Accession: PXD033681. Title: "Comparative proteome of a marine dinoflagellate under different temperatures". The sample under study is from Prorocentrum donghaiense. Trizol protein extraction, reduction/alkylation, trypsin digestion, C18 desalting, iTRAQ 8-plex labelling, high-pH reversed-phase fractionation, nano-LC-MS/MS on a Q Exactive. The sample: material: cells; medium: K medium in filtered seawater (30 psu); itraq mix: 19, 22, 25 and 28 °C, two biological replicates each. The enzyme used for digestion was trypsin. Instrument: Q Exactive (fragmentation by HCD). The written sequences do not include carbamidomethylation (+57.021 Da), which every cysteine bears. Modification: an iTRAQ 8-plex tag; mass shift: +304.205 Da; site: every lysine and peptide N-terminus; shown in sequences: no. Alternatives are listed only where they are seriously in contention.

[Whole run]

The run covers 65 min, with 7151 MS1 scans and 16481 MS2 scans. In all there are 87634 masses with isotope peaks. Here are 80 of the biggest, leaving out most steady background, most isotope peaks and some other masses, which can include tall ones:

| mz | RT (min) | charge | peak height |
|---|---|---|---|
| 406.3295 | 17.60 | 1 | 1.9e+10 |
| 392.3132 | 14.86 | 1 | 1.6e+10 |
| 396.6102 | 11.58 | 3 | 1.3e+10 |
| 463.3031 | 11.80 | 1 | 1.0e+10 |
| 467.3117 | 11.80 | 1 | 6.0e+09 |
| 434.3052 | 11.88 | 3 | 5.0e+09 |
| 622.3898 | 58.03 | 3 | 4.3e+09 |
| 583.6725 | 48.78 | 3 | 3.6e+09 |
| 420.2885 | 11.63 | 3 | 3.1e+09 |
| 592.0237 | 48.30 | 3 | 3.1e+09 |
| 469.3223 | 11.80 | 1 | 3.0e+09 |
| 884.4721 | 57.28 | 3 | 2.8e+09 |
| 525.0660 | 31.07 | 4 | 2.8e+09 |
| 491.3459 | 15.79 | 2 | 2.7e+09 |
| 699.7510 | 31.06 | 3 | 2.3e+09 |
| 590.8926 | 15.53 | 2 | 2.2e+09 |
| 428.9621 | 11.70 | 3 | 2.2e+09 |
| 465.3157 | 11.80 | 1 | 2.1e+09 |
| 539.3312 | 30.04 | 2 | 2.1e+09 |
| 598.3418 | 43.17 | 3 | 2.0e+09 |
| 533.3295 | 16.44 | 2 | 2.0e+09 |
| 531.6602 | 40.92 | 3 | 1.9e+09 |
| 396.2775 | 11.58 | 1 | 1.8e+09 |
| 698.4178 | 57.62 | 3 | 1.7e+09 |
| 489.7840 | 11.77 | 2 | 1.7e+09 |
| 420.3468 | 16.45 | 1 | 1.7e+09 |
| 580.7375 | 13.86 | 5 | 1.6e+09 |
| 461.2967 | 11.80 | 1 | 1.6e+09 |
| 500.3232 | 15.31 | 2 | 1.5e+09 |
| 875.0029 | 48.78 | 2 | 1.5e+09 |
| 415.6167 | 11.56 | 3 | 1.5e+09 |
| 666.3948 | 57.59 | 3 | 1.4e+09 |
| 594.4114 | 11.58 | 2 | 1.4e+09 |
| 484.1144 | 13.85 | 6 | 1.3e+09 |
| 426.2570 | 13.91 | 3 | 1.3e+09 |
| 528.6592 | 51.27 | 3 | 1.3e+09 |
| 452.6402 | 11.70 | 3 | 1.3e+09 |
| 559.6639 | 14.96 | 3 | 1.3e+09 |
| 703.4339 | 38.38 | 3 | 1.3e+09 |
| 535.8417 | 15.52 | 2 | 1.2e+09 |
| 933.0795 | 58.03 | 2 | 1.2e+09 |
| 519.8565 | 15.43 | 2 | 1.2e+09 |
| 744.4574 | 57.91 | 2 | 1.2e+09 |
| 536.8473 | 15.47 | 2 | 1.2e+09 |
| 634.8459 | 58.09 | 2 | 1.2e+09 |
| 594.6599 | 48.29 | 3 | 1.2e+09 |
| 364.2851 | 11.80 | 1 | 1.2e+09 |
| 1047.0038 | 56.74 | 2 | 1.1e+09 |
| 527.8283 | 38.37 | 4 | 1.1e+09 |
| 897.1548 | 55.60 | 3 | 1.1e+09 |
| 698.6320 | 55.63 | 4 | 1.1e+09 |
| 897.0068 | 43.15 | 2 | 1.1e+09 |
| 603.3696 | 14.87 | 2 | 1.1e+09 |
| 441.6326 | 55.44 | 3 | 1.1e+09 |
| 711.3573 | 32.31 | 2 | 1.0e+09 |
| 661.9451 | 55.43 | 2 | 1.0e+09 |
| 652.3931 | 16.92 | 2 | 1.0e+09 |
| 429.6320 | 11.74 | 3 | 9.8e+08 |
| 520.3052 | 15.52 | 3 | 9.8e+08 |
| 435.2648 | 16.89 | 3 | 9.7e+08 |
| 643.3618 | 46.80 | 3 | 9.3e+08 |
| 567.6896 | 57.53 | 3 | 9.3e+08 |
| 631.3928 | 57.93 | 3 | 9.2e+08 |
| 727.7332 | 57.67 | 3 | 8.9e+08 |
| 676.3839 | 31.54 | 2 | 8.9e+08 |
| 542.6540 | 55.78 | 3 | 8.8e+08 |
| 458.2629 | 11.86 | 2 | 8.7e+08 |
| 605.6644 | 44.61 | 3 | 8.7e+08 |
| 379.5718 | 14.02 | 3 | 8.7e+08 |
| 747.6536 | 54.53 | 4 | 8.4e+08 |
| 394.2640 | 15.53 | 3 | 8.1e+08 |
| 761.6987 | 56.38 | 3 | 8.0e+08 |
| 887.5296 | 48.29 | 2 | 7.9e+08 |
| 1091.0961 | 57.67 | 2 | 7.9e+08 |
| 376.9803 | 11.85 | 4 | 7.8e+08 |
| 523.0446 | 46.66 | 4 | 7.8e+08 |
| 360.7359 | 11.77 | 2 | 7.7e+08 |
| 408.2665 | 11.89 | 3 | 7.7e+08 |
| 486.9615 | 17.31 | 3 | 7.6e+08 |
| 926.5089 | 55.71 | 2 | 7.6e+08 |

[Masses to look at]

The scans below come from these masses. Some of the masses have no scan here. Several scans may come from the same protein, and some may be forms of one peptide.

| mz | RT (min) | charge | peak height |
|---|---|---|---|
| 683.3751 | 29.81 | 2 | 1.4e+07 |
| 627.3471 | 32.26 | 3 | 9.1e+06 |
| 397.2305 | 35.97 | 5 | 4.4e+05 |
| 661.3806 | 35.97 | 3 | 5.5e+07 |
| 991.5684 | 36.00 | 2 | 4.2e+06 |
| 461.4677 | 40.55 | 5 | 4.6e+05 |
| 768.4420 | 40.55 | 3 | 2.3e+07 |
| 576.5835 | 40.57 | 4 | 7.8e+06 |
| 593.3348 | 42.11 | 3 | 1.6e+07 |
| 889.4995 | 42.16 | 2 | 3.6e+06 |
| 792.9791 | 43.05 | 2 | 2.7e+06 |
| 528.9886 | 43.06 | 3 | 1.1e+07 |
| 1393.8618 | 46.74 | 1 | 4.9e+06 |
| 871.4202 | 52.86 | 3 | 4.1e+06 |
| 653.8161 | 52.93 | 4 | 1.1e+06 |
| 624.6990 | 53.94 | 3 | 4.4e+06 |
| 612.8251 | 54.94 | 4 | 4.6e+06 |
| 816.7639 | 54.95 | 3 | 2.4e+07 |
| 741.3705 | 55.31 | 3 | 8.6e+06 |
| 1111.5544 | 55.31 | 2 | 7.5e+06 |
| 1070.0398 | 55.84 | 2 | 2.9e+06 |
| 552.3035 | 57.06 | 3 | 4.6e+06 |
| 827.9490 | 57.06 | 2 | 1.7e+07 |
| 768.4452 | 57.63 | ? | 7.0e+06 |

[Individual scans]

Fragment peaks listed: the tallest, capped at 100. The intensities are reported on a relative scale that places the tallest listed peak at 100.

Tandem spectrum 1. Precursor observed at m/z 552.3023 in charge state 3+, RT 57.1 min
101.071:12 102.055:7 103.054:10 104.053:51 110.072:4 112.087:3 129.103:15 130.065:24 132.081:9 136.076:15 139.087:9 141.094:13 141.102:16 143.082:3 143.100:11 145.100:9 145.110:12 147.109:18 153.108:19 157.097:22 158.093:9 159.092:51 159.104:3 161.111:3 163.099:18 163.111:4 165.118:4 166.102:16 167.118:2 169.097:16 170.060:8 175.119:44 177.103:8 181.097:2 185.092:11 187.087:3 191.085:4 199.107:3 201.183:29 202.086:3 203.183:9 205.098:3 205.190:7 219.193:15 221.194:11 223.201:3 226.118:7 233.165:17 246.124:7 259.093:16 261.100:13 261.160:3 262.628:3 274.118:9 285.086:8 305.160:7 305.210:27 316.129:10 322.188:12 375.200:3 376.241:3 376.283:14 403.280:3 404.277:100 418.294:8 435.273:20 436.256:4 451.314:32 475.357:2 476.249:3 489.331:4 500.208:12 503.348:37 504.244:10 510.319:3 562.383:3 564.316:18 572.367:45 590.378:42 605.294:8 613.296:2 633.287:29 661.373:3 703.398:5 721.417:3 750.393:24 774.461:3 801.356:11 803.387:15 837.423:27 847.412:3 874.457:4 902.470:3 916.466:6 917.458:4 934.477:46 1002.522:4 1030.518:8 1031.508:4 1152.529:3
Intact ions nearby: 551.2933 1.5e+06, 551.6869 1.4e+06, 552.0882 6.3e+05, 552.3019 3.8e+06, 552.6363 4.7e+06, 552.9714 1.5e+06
Rank 1: VVSMPSWELFR (prob. 99%)
Protein: transketolase (PCOR1329_LOCUS18657, A0ABN9RCM4, Prorocentrum cordatum)
What each peak is:
* 175.119 = y1
* 322.188 = y2
* 435.273 = y3
* 564.316 = y4
* 750.393 = y5
* 837.423 = y6
* 934.477 = y7
* 1152.529 = y9
* 404.277 = b1
* 503.348 = b2
* 590.378 = b3
* 721.417 = b4
* 158.093 = y1-NH3
* 305.160 = y2-NH3
* 916.466 = y7-H2O
* 917.458 = y7-NH3
* 572.367 = b3-H2O
* 703.398 = b4-H2O
* 376.283 = a1
* 475.357 = a2
* 562.383 = a3
* 157.097 = int(PS-CO)
* 185.092 = int(PS)
* 233.165 = int(LF-CO)
* 246.124 = int(SW-CO)
* 261.160 = int(LF)
* 274.118 = int(SW)
* 316.129 = int(WE)
* 613.296 = int(PSWEL)
* 102.055 = Imm-E
* 104.053 = Imm-M
* 112.087 = Imm-R-NH3
* 159.092 = Imm-W
* 305.210 = whole tag

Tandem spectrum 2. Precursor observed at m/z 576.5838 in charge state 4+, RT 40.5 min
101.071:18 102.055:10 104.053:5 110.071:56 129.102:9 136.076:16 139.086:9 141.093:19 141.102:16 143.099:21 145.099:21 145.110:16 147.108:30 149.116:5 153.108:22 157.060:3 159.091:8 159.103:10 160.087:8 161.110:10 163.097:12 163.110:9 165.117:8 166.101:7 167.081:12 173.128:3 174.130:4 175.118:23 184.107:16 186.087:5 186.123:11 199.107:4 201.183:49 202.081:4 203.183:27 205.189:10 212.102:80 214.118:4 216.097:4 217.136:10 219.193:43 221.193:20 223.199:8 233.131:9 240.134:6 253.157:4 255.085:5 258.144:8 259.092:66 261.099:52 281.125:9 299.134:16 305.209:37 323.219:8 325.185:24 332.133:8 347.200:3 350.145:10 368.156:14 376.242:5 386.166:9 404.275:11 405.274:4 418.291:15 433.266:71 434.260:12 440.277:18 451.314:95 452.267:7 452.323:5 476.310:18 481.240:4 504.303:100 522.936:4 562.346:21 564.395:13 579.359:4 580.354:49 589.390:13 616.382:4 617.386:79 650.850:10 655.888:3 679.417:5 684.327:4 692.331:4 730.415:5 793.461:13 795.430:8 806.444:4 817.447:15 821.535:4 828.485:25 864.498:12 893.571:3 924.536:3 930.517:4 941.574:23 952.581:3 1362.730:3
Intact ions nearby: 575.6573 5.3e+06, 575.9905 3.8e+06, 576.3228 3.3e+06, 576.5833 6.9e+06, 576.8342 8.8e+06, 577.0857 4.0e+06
Rank 1: QALPNLPNSSIANVEK (prob. 99%)
Protein: transketolase (PCOR1329_LOCUS18657, A0ABN9RCM4, Prorocentrum cordatum)
What each peak is:
* 451.314 = y1
* 580.354 = y2
* 679.417 = y3
* 793.461 = y4
* 864.498 = y5
* 1362.730 = y10
* 795.430 = y12²⁺
* 433.266 = b1
* 504.303 = b2
* 617.386 = b3
* 828.485 = b5
* 562.346 = y2-H2O
* 924.536 = b6-NH3
* 405.274 = a1
* 476.310 = a2
* 589.390 = a3
* 299.134 = int(PNS)
* 325.185 = int(LPN)
* 386.166 = int(PNSS)
* 101.071 = Imm-Q
* 102.055 = Imm-E
* 305.209 = whole tag

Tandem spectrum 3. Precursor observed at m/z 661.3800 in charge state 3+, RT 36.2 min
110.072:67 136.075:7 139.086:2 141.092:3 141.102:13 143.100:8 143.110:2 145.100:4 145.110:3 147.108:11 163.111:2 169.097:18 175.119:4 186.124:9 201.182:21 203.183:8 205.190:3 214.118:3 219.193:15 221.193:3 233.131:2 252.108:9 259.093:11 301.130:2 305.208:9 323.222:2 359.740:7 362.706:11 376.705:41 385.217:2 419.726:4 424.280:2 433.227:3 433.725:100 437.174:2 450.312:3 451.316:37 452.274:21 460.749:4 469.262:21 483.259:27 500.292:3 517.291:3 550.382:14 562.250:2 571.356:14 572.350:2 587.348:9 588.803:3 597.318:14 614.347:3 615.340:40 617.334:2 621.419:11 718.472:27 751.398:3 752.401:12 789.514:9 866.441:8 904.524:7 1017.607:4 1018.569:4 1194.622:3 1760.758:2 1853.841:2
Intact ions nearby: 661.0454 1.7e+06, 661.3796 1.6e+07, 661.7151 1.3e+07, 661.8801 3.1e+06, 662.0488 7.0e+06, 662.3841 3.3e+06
Rank 1: FYHNIIDGPAVK (prob. 99%)
Protein: a variant or close relative of Cytochrome b5 heme-binding domain-containing protein (PCOR1329_LOCUS5604, A0ABN9PSL7, Prorocentrum cordatum)
What each peak is:
* 451.316 = y1
* 550.382 = y2
* 621.419 = y3
* 718.472 = y4
* 359.740 = y4²⁺
* 452.274 = b1
* 615.340 = b2
* 752.401 = b3
* 376.705 = b3²⁺
* 866.441 = b4
* 433.725 = b4²⁺
* 424.280 = a1
* 587.348 = a2
* 141.102 = int(PA-CO)
* 169.097 = int(PA)
* 252.108 = int(HN)
* 110.072 = Imm-H
* 136.075 = Imm-Y
* 305.208 = whole tag

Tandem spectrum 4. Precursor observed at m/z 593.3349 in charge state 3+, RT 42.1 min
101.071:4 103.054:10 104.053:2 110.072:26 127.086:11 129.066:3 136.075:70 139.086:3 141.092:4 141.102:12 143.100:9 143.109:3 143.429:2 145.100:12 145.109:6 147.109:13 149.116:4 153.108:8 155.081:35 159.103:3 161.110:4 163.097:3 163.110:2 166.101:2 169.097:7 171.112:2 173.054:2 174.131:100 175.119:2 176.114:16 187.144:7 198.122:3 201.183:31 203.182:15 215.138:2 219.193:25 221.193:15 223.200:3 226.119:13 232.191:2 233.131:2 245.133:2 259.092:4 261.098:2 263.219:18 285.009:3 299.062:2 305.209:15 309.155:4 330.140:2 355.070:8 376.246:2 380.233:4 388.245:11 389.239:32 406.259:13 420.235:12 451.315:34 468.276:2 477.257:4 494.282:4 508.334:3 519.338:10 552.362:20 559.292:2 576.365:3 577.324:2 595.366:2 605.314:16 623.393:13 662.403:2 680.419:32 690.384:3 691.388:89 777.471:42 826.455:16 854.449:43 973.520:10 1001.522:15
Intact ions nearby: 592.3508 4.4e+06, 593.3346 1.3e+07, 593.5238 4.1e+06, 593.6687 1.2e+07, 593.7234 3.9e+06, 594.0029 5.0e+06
Rank 1: TLGDYFPGATK (prob. 99%)
Protein: FIST domain-containing protein (PCOR1329_LOCUS82913, A0ABN9Y6E6, Prorocentrum cordatum)
What each peak is:
* 451.315 = y1
* 552.362 = y2
* 623.393 = y3
* 680.419 = y4
* 777.471 = y5
* 389.239 = y5²⁺
* 406.259 = b1
* 519.338 = b2
* 576.365 = b3
* 691.388 = b4
* 854.449 = b5
* 1001.522 = b6
* 662.403 = y4-H2O
* 380.233 = y5-H2O²⁺
* 826.455 = a5
* 973.520 = a6
* 101.071 = int(GA-CO)
* 127.086 = int(PG-CO)
* 129.066 = int(GA)
* 155.081 = int(PG)
* 171.112 = int(LG)
* 173.054 = int(GD)
* 226.119 = int(PGA)
* 136.075 = Imm-Y
* 305.209 = whole tag

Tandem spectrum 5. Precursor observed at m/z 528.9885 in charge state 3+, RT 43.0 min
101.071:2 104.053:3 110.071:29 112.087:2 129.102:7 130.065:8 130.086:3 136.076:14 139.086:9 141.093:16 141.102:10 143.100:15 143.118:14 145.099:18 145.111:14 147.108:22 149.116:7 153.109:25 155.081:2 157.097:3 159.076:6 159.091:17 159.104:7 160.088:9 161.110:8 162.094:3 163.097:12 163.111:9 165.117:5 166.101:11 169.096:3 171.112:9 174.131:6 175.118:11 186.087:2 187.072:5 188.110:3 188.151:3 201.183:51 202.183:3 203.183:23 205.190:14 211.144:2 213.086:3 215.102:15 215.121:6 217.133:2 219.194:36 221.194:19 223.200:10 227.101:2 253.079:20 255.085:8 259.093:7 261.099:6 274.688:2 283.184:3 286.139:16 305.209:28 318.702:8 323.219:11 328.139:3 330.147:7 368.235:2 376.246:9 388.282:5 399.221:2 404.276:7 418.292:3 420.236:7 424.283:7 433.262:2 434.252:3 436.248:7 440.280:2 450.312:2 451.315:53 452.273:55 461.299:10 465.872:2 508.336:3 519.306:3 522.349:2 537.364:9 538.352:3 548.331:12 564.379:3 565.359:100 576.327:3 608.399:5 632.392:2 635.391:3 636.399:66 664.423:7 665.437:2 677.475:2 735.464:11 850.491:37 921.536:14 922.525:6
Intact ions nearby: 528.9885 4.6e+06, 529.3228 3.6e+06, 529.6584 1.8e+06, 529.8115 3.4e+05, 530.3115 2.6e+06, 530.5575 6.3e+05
Rank 1: FLAVDAVNK (prob. 99%)
Protein: transketolase (PCOR1329_LOCUS18657, A0ABN9RCM4, Prorocentrum cordatum)
What each peak is:
* 451.315 = y1
* 283.184 = y2²⁺
* 664.423 = y3
* 368.235 = y4²⁺
* 452.273 = b1
* 565.359 = b2
* 636.399 = b3
* 735.464 = b4
* 850.491 = b5
* 921.536 = b6
* 548.331 = y2-NH3
* 424.283 = a1
* 537.364 = a2
* 608.399 = a3
* 286.139 = int(AVD)
* 399.221 = int(LAVD)
* 305.209 = whole tag

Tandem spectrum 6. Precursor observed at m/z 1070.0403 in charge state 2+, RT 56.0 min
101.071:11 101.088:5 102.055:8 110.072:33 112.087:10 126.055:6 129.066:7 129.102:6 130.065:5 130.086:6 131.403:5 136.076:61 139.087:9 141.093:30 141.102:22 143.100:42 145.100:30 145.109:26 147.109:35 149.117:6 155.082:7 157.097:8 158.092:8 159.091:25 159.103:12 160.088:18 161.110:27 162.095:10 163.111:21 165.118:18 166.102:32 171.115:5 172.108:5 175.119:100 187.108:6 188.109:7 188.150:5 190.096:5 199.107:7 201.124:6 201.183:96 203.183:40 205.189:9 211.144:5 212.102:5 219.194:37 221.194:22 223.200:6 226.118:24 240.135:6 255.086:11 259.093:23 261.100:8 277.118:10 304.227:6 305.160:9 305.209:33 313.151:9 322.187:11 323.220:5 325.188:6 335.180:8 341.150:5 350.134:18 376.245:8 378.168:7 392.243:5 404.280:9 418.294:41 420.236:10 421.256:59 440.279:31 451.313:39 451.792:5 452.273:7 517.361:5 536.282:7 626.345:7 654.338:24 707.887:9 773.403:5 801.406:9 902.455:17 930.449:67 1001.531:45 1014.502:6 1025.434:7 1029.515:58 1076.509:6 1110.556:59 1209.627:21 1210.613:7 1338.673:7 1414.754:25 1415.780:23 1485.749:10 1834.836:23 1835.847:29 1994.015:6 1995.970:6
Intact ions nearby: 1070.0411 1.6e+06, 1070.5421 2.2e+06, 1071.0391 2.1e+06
Rank 1: YGEFEVPQSVYDVFR (prob. 90%)
Protein: transketolase (PCOR1329_LOCUS18657, A0ABN9RCM4, Prorocentrum cordatum)
What each peak is:
* 175.119 = y1
* 322.187 = y2
* 421.256 = y3
* 536.282 = y4
* 1110.556 = y9
* 1209.627 = y10
* 1338.673 = y11
* 1485.749 = y12
* 654.338 = b3
* 801.406 = b4
* 930.449 = b5
* 1029.515 = b6
* 158.092 = y1-NH3
* 305.160 = y2-NH3
* 440.279 = a1
* 626.345 = a3
* 902.455 = a5
* 313.151 = int(PQS)
* 325.188 = int(VPQ)
* 378.168 = int(VYD)
* 101.071 = Imm-Q
* 102.055 = Imm-E
* 112.087 = Imm-R-NH3
* 136.076 = Imm-Y

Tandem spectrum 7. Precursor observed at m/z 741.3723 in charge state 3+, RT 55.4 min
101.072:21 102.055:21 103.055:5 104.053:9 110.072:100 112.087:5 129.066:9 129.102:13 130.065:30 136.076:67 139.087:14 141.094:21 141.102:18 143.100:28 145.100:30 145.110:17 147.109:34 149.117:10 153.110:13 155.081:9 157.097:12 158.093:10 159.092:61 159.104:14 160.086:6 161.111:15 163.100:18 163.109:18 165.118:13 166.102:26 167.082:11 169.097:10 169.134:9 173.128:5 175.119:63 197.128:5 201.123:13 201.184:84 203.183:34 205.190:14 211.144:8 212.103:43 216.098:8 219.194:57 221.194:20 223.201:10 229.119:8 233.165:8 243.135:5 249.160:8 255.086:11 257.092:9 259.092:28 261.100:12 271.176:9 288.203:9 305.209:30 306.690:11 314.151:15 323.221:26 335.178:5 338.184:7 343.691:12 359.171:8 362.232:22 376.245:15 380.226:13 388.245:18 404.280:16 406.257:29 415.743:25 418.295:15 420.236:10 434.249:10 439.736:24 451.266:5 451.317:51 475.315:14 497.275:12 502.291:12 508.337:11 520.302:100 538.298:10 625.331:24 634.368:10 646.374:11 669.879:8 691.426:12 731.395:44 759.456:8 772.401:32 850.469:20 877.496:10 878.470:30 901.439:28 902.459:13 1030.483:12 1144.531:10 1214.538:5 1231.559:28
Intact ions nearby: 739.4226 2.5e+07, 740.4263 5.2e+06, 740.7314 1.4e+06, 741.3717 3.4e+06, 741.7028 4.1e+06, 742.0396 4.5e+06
Rank 1: TNPNFLSNEEFSSYLR (prob. 99%)
Protein: propanoyl-CoA C-acyltransferase (PCOR1329_LOCUS79585, A0ABN9XTR1, Prorocentrum cordatum)
What each peak is:
* 175.119 = y1
* 288.203 = y2
* 451.266 = y3
* 538.298 = y4
* 625.331 = y5
* 772.401 = y6
* 901.439 = y7
* 1030.483 = y8
* 1144.531 = y9
* 1231.559 = y10
* 406.257 = b1
* 520.302 = b2
* 731.395 = b4
* 878.470 = b5
* 158.093 = y1-NH3
* 271.176 = y2-NH3
* 1214.538 = y10-NH3
* 502.291 = b2-H2O
* 850.469 = a5
* 359.171 = int(PNF)
* 102.055 = Imm-E
* 112.087 = Imm-R-NH3
* 136.076 = Imm-Y

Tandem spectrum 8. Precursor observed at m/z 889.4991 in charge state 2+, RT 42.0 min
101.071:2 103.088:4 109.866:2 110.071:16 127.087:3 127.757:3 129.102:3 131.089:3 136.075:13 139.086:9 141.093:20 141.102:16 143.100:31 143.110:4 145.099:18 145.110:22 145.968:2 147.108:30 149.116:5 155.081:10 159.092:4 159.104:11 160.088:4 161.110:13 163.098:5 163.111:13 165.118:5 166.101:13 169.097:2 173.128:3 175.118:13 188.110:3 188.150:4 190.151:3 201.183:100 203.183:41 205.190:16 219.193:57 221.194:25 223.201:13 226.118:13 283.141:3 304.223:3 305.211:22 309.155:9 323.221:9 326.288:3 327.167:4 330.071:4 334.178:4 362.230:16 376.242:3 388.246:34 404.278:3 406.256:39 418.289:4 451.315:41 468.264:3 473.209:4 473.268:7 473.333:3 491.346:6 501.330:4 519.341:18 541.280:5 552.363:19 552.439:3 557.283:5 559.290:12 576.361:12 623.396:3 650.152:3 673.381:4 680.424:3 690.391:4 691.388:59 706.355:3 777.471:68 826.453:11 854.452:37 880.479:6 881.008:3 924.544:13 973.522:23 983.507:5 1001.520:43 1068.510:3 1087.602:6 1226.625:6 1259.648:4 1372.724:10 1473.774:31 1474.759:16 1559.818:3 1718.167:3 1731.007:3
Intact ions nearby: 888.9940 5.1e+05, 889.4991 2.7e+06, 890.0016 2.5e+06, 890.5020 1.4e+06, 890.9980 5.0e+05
Same neutral mass as scan 4, at another charge and at about the same time. Recurring here: scan 4's b4, b5, b6, y1, y2, y3, y4 and y5.
Rank 1: TLGDYFPGATK (prob. 99%)
Protein: FIST domain-containing protein (PCOR1329_LOCUS82913, A0ABN9Y6E6, Prorocentrum cordatum)
What each peak is:
* 451.315 = y1
* 552.363 = y2
* 623.396 = y3
* 680.424 = y4
* 777.471 = y5
* 924.544 = y6
* 1087.602 = y7
* 1259.648 = y9
* 1372.724 = y10
* 406.256 = b1
* 519.341 = b2
* 576.361 = b3
* 691.388 = b4
* 854.452 = b5
* 1001.520 = b6
* 1226.625 = b9
* 501.330 = b2-H2O
* 673.381 = b4-H2O
* 983.507 = b6-H2O
* 491.346 = a2
* 826.453 = a5
* 973.522 = a6
* 880.479 = prec-H2O²⁺
* 226.118 = int(PGA)
* 327.167 = int(PGAT)
* 136.075 = Imm-Y
* 305.211 = whole tag

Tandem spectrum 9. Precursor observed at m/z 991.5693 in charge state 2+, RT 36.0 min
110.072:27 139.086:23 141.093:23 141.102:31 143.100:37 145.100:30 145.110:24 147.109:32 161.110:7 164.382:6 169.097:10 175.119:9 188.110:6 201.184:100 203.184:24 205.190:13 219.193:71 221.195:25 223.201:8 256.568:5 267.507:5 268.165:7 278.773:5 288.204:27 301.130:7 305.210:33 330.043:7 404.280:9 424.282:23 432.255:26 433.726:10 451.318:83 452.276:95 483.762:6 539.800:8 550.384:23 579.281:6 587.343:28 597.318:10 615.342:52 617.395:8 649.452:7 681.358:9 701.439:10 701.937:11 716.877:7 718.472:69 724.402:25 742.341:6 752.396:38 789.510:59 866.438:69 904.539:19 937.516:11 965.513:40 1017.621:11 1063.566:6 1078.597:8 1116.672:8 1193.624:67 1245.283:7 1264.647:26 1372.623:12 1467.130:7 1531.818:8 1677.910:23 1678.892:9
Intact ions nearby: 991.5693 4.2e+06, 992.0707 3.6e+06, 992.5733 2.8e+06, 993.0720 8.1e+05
The same neutral mass as scan 3, at another charge and at about the same time. The peaks in common include scan 3's b1, b2, b3, b4, y1, y2 and y4.
Rank 1: FYHNIIDGPAVK (prob. 99%)
Protein: a variant or close relative of Cytochrome b5 heme-binding domain-containing protein (PCOR1329_LOCUS5604, A0ABN9PSL7, Prorocentrum cordatum)
What each peak is:
* 451.318 = y1
* 550.384 = y2
* 718.472 = y4
* 1116.672 = y8
* 452.276 = b1
* 615.342 = b2
* 752.396 = b3
* 866.438 = b4
* 1264.647 = b8
* 681.358 = b9²⁺
* 716.877 = b10²⁺
* 1531.818 = b11
* 701.439 = y4-NH3
* 424.282 = a1
* 587.343 = a2
* 724.402 = a3
* 268.165 = int(PAV)
* 110.072 = Imm-H
* 305.210 = whole tag

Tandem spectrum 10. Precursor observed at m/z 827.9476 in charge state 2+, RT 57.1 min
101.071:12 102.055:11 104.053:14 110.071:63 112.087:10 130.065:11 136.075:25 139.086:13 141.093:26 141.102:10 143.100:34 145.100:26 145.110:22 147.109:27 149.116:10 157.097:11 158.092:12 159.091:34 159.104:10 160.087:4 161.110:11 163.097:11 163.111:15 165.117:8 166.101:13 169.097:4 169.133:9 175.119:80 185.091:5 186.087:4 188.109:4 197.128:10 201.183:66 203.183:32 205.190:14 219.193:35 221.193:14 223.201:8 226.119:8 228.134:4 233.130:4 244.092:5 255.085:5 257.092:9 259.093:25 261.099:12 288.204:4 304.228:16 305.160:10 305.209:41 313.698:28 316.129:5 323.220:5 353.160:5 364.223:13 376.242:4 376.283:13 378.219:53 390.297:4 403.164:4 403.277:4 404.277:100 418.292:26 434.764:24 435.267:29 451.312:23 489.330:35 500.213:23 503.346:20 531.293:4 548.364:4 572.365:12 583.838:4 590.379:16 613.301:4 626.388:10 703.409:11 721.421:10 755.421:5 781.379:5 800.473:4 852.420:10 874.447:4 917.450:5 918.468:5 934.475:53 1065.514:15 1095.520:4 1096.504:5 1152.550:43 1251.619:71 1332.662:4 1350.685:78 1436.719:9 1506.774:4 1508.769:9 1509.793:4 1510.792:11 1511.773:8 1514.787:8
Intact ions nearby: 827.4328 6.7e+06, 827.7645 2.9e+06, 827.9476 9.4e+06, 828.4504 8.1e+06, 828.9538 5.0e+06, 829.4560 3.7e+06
Same neutral mass as scan 1, at another charge and at about the same time. Shared peaks include that scan's b1, b2, b3, b4, y1, y3, y7 and y9.
Rank 1: VVSMPSWELFR (prob. 99%)
Protein: transketolase (PCOR1329_LOCUS18657, A0ABN9RCM4, Prorocentrum cordatum)
What each peak is:
* 175.119 = y1
* 435.267 = y3
* 934.475 = y7
* 1065.514 = y8
* 1152.550 = y9
* 1251.619 = y10
* 404.277 = b1
* 503.346 = b2
* 590.379 = b3
* 721.421 = b4
* 158.092 = y1-NH3
* 305.160 = y2-NH3
* 917.450 = y7-NH3
* 572.365 = b3-H2O
* 703.409 = b4-H2O
* 800.473 = b5-H2O
* 376.283 = a1
* 316.129 = int(SMP)
* 403.164 = int(SMPS)
* 500.213 = int(PSWE)
* 102.055 = Imm-E
* 104.053 = Imm-M
* 112.087 = Imm-R-NH3
* 159.091 = Imm-W
* 305.209 = whole tag

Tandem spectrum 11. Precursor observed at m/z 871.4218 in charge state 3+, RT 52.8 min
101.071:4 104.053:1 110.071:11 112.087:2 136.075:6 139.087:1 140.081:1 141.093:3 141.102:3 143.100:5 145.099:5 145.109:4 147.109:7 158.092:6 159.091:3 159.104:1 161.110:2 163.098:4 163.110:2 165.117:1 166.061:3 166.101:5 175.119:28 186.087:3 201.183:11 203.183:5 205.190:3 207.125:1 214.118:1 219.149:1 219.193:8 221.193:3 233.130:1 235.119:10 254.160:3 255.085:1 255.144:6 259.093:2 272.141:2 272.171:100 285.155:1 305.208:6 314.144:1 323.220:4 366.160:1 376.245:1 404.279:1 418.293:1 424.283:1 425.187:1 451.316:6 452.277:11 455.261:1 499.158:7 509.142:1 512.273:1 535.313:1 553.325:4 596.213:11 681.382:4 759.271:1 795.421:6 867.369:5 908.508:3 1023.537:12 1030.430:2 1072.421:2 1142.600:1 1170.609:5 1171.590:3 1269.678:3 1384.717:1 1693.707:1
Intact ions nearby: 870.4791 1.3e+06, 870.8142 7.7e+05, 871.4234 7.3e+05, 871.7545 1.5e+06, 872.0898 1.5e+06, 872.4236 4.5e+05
Rank 1: FTQNLDFVNAQYPHMDDPR (prob. 99%)
Protein: Uncharacterized protein (PCOR1329_LOCUS38110, A0ABN9TDT1, Prorocentrum cordatum)
What each peak is:
* 175.119 = y1
* 272.171 = y2
* 867.369 = y7
* 1030.430 = y8
* 452.277 = b1
* 553.325 = b2
* 681.382 = b3
* 795.421 = b4
* 908.508 = b5
* 1023.537 = b6
* 1170.609 = b7
* 1269.678 = b8
* 158.092 = y1-NH3
* 254.160 = y2-H2O
* 255.144 = y2-NH3
* 425.187 = y7-H2O²⁺
* 535.313 = b2-H2O
* 424.283 = a1
* 1142.600 = a7
* 186.087 = int(NA)
* 214.118 = int(VN)
* 235.119 = int(PH)
* 285.155 = int(VNA)
* 314.144 = int(NAQ)
* 366.160 = int(PHM)
* 499.158 = int(HMDD)
* 596.213 = int(PHMDD)
* 101.071 = Imm-Q
* 104.053 = Imm-M
* 110.071 = Imm-H
* 112.087 = Imm-R-NH3
* 136.075 = Imm-Y
* 305.208 = whole tag

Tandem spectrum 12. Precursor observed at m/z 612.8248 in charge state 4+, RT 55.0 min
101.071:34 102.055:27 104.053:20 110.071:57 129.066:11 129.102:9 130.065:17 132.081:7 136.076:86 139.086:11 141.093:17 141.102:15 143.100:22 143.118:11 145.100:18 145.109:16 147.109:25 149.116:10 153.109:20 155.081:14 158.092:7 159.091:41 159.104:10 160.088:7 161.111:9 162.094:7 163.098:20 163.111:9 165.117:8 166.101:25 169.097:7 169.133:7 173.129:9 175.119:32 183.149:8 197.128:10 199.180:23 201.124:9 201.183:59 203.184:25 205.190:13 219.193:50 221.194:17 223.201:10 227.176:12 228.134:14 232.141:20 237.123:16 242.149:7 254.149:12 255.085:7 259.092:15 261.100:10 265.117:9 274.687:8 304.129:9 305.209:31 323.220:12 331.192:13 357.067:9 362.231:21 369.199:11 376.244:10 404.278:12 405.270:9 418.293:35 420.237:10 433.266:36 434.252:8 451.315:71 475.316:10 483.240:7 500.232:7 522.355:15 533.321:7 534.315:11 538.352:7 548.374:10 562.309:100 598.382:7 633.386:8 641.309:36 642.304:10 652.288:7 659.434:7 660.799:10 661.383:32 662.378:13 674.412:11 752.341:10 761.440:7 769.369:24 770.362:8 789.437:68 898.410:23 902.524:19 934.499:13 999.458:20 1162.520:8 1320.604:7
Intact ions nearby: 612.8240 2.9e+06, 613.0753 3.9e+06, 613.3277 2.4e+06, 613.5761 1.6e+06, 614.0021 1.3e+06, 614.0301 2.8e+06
Rank 1: GAEVQILLGTYTEQGTNHGR (prob. 99%)
Protein: Uncharacterized protein (PCOR1329_LOCUS74519, A0ABN9XD92, Prorocentrum cordatum)
What each peak is:
* 175.119 = y1
* 232.141 = y2
* 369.199 = y3
* 483.240 = y4
* 641.309 = y6
* 769.369 = y7
* 898.410 = y8
* 999.458 = y9
* 500.232 = y9²⁺
* 1162.520 = y10
* 1320.604 = y12
* 660.799 = y12²⁺
* 362.231 = b1
* 433.266 = b2
* 562.309 = b3
* 661.383 = b4
* 789.437 = b5
* 902.524 = b6
* 158.092 = y1-NH3
* 752.341 = y7-NH3
* 652.288 = y12-NH3²⁺
* 405.270 = a2
* 534.315 = a3
* 633.386 = a4
* 761.440 = a5
* 101.071 = Imm-Q
* 102.055 = Imm-E
* 110.071 = Imm-H
* 136.076 = Imm-Y

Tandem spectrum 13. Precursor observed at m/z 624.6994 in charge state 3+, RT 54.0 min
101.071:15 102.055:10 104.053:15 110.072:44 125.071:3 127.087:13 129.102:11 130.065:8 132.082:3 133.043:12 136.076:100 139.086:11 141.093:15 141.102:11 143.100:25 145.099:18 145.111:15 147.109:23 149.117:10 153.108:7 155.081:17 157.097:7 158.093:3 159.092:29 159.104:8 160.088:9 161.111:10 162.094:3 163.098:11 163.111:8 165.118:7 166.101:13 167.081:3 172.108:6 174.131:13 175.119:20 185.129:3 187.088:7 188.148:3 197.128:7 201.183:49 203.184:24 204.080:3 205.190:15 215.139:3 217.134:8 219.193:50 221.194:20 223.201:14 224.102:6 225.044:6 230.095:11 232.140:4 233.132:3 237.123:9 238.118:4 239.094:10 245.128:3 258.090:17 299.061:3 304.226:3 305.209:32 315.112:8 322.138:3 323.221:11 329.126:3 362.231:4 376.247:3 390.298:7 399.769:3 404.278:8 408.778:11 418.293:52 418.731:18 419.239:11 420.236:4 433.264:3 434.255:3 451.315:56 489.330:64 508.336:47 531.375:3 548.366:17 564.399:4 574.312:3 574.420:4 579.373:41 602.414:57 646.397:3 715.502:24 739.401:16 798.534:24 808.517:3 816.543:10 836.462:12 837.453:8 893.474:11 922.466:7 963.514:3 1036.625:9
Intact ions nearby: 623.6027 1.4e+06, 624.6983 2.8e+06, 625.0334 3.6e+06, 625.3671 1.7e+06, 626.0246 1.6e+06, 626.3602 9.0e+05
Rank 1: LALITYGPCAGK (prob. 99%)
Protein: Large ribosomal subunit protein eL14 domain-containing protein (PCOR1329_LOCUS17984, A0ABN9R989, Prorocentrum cordatum)
What each peak is:
* 451.315 = y1
* 508.336 = y2
* 579.373 = y3
* 739.401 = y4
* 836.462 = y5
* 418.731 = y5²⁺
* 893.474 = y6
* 418.293 = b1
* 489.330 = b2
* 602.414 = b3
* 715.502 = b4
* 816.543 = b5
* 1036.625 = b7
* 798.534 = b5-H2O
* 390.298 = a1
* 574.420 = a3
* 315.112 = int(GPC)
* 322.138 = int(TYG)
* 329.126 = int(PCA)
* 133.043 = Imm-C(cam)
* 136.076 = Imm-Y
* 305.209 = whole tag

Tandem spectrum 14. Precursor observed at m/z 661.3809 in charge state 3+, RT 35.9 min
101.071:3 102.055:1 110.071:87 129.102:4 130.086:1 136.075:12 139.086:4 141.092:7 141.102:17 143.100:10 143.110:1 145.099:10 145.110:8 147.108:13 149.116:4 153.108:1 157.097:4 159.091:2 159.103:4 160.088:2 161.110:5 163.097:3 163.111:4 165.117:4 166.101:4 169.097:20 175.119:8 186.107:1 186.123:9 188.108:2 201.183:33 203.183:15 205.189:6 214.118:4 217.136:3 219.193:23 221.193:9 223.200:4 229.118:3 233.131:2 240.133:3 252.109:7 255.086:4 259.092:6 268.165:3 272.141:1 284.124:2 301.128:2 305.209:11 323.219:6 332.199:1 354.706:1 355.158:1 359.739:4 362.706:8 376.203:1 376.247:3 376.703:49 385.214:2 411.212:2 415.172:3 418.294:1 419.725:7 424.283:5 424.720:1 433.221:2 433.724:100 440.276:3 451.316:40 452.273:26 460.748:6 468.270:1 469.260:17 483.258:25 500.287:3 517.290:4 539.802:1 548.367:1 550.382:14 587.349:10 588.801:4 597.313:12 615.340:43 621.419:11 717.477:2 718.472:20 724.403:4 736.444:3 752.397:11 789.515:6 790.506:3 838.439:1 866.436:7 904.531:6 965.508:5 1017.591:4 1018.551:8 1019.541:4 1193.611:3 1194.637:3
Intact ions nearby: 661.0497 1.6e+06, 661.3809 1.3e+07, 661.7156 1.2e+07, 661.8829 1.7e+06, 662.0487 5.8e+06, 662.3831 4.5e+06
The same precursor as scan 3 and at about the same time. Recurring here: scan 3's b3²⁺, b4, b4²⁺, y1, y2, y3, y4 and y4²⁺.
Rank 1: FYHNIIDGPAVK (prob. 99%)
Protein: a variant or close relative of Cytochrome b5 heme-binding domain-containing protein (PCOR1329_LOCUS5604, A0ABN9PSL7, Prorocentrum cordatum)
What each peak is:
* 451.316 = y1
* 550.382 = y2
* 621.419 = y3
* 718.472 = y4
* 359.739 = y4²⁺
* 452.273 = b1
* 615.340 = b2
* 752.397 = b3
* 376.703 = b3²⁺
* 866.436 = b4
* 433.724 = b4²⁺
* 424.720 = b4-H2O²⁺
* 424.283 = a1
* 587.349 = a2
* 724.403 = a3
* 141.102 = int(PA-CO)
* 169.097 = int(PA)
* 229.118 = int(ID)
* 252.109 = int(HN)
* 268.165 = int(PAV)
* 301.128 = int(YH)
* 415.172 = int(YHN)
* 110.071 = Imm-H
* 136.075 = Imm-Y
* 305.209 = whole tag

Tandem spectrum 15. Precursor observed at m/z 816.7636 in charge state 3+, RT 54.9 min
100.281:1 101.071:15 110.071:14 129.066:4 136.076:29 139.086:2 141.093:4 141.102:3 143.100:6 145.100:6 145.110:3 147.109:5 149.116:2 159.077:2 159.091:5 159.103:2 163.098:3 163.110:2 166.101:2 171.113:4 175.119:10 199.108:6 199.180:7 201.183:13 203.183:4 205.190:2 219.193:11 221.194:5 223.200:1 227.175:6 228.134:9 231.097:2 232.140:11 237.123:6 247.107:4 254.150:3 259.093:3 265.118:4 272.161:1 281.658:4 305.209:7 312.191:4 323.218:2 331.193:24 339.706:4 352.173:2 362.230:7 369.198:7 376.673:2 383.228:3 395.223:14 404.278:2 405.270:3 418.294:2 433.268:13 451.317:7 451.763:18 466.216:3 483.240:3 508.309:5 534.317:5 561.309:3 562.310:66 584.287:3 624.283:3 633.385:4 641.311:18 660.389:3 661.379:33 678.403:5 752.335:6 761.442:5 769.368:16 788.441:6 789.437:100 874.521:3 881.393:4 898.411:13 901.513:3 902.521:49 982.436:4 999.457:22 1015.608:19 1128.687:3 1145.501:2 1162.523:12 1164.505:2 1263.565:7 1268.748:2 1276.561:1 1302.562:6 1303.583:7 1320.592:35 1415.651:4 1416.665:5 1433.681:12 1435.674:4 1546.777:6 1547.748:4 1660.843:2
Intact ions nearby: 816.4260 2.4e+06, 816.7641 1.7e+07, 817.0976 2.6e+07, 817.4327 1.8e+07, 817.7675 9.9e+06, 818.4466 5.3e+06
The same neutral mass as scan 12, at another charge and at about the same time. Recurring here: that scan's y3, y4, y6, y7, y8, y9, y10 and y12.
Rank 1: GAEVQILLGTYTEQGTNHGR (prob. 99%)
Protein: Uncharacterized protein (PCOR1329_LOCUS74519, A0ABN9XD92, Prorocentrum cordatum)
What each peak is:
* 175.119 = y1
* 232.140 = y2
* 369.198 = y3
* 483.240 = y4
* 584.287 = y5
* 641.311 = y6
* 769.368 = y7
* 898.411 = y8
* 999.457 = y9
* 1162.523 = y10
* 1263.565 = y11
* 1320.592 = y12
* 1433.681 = y13
* 362.230 = b1
* 433.268 = b2
* 562.310 = b3
* 661.379 = b4
* 789.437 = b5
* 902.521 = b6
* 1015.608 = b7
* 1128.687 = b8
* 352.173 = y3-NH3
* 466.216 = y4-NH3
* 624.283 = y6-NH3
* 752.335 = y7-NH3
* 376.673 = y7-NH3²⁺
* 982.436 = y9-NH3
* 1145.501 = y10-NH3
* 1415.651 = y13-H2O
* 1268.748 = b10-H2O
* 405.270 = a2
* 534.317 = a3
* 633.385 = a4
* 761.442 = a5
* 874.521 = a6
* 159.077 = int(GT)
* 171.113 = int(LG)
* 199.180 = int(IL-CO)
* 227.175 = int(IL)
* 228.134 = int(VQ)
* 231.097 = int(TE)
* 237.123 = int(TY-CO)
* 247.107 = int(TY-H2O)
* 254.150 = int(LGT-H2O)
* 265.118 = int(TY)
* 272.161 = int(LGT)
* 101.071 = Imm-Q
* 110.071 = Imm-H
* 136.076 = Imm-Y
* 1416.665 = y13-H2O iso1

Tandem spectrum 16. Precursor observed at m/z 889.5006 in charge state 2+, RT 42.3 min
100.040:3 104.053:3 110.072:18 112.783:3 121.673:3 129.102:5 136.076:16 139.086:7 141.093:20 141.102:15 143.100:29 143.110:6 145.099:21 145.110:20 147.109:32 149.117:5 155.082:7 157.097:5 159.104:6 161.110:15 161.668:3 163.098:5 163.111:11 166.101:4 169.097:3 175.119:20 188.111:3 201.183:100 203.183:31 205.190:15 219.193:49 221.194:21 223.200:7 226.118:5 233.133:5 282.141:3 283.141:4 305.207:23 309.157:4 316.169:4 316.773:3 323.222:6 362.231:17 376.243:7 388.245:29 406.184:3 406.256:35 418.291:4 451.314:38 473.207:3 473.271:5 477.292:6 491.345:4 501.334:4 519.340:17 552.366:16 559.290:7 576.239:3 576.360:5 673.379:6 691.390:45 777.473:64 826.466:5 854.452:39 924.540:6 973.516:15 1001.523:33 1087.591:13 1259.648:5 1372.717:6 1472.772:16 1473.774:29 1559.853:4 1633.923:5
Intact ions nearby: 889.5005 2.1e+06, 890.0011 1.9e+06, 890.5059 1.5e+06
The same precursor as scan 8 and at about the same time. Recurring here: that scan's b6, y1, y2, y5, y6, y7, y9 and y10.
Rank 1: TLGDYFPGATK (prob. 99%)
Protein: FIST domain-containing protein (PCOR1329_LOCUS82913, A0ABN9Y6E6, Prorocentrum cordatum)
What each peak is:
* 451.314 = y1
* 552.366 = y2
* 777.473 = y5
* 924.540 = y6
* 1087.591 = y7
* 1259.648 = y9
* 1372.717 = y10
* 406.256 = b1
* 519.340 = b2
* 576.360 = b3
* 691.390 = b4
* 854.452 = b5
* 1001.523 = b6
* 501.334 = b2-H2O
* 673.379 = b4-H2O
* 491.345 = a2
* 973.516 = a6
* 226.118 = int(PGA)
* 136.076 = Imm-Y

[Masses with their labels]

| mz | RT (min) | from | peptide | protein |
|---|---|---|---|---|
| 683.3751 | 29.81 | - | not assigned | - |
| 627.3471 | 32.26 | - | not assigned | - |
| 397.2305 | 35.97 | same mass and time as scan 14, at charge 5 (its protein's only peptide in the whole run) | FYHNIIDGPAVK | a variant or close relative of Cytochrome b5 heme-binding domain-containing protein (A0ABN9PSL7) (rests on one peptide) |
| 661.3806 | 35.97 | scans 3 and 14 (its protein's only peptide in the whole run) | FYHNIIDGPAVK | a variant or close relative of Cytochrome b5 heme-binding domain-containing protein (A0ABN9PSL7) (rests on one peptide) |
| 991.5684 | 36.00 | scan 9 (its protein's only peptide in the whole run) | FYHNIIDGPAVK | a variant or close relative of Cytochrome b5 heme-binding domain-containing protein (A0ABN9PSL7) (rests on one peptide) |
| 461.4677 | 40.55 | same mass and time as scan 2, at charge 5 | QALPNLPNSSIANVEK | transketolase (A0ABN9RCM4) |
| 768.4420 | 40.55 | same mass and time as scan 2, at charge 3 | QALPNLPNSSIANVEK | transketolase (A0ABN9RCM4) |
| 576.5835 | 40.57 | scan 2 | QALPNLPNSSIANVEK | transketolase (A0ABN9RCM4) |
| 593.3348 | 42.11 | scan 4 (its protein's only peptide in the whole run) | TLGDYFPGATK | FIST domain-containing protein (A0ABN9Y6E6) (rests on one peptide) |
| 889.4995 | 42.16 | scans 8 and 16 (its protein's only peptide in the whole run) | TLGDYFPGATK | FIST domain-containing protein (A0ABN9Y6E6) (rests on one peptide) |
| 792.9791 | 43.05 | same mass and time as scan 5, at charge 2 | FLAVDAVNK | transketolase (A0ABN9RCM4) |
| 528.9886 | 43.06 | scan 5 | FLAVDAVNK | transketolase (A0ABN9RCM4) |
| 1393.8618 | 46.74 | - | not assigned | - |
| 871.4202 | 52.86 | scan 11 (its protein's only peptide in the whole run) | FTQNLDFVNAQYPHMDDPR | Uncharacterized protein (A0ABN9TDT1) (rests on one peptide) |
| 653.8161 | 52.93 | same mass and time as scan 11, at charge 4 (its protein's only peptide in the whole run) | FTQNLDFVNAQYPHMDDPR | Uncharacterized protein (A0ABN9TDT1) (rests on one peptide) |
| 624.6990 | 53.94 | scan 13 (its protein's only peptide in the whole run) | LALITYGPCAGK | Large ribosomal subunit protein eL14 domain-containing protein (A0ABN9R989) (rests on one peptide) |
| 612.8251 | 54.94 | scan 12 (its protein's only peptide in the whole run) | GAEVQILLGTYTEQGTNHGR | Uncharacterized protein (A0ABN9XD92) (rests on one peptide) |
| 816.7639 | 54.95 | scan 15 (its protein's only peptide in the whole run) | GAEVQILLGTYTEQGTNHGR | Uncharacterized protein (A0ABN9XD92) (rests on one peptide) |
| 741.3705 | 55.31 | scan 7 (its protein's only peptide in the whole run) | TNPNFLSNEEFSSYLR | propanoyl-CoA C-acyltransferase (A0ABN9XTR1) (rests on one peptide) |
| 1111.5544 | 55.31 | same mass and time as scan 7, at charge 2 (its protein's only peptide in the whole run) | TNPNFLSNEEFSSYLR | propanoyl-CoA C-acyltransferase (A0ABN9XTR1) (rests on one peptide) |
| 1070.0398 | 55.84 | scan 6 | YGEFEVPQSVYDVFR | transketolase (A0ABN9RCM4) |
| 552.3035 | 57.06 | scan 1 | VVSMPSWELFR | transketolase (A0ABN9RCM4) |
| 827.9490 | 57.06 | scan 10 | VVSMPSWELFR | transketolase (A0ABN9RCM4) |
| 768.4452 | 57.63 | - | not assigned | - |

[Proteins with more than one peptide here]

- Scans 1, 2, 5, 6 and 10: 4 peptides of transketolase (PCOR1329_LOCUS18657, A0ABN9RCM4, Prorocentrum cordatum). These scans cover residues 114-122, 384-398, 627-642 and 680-690 of its 774 residues.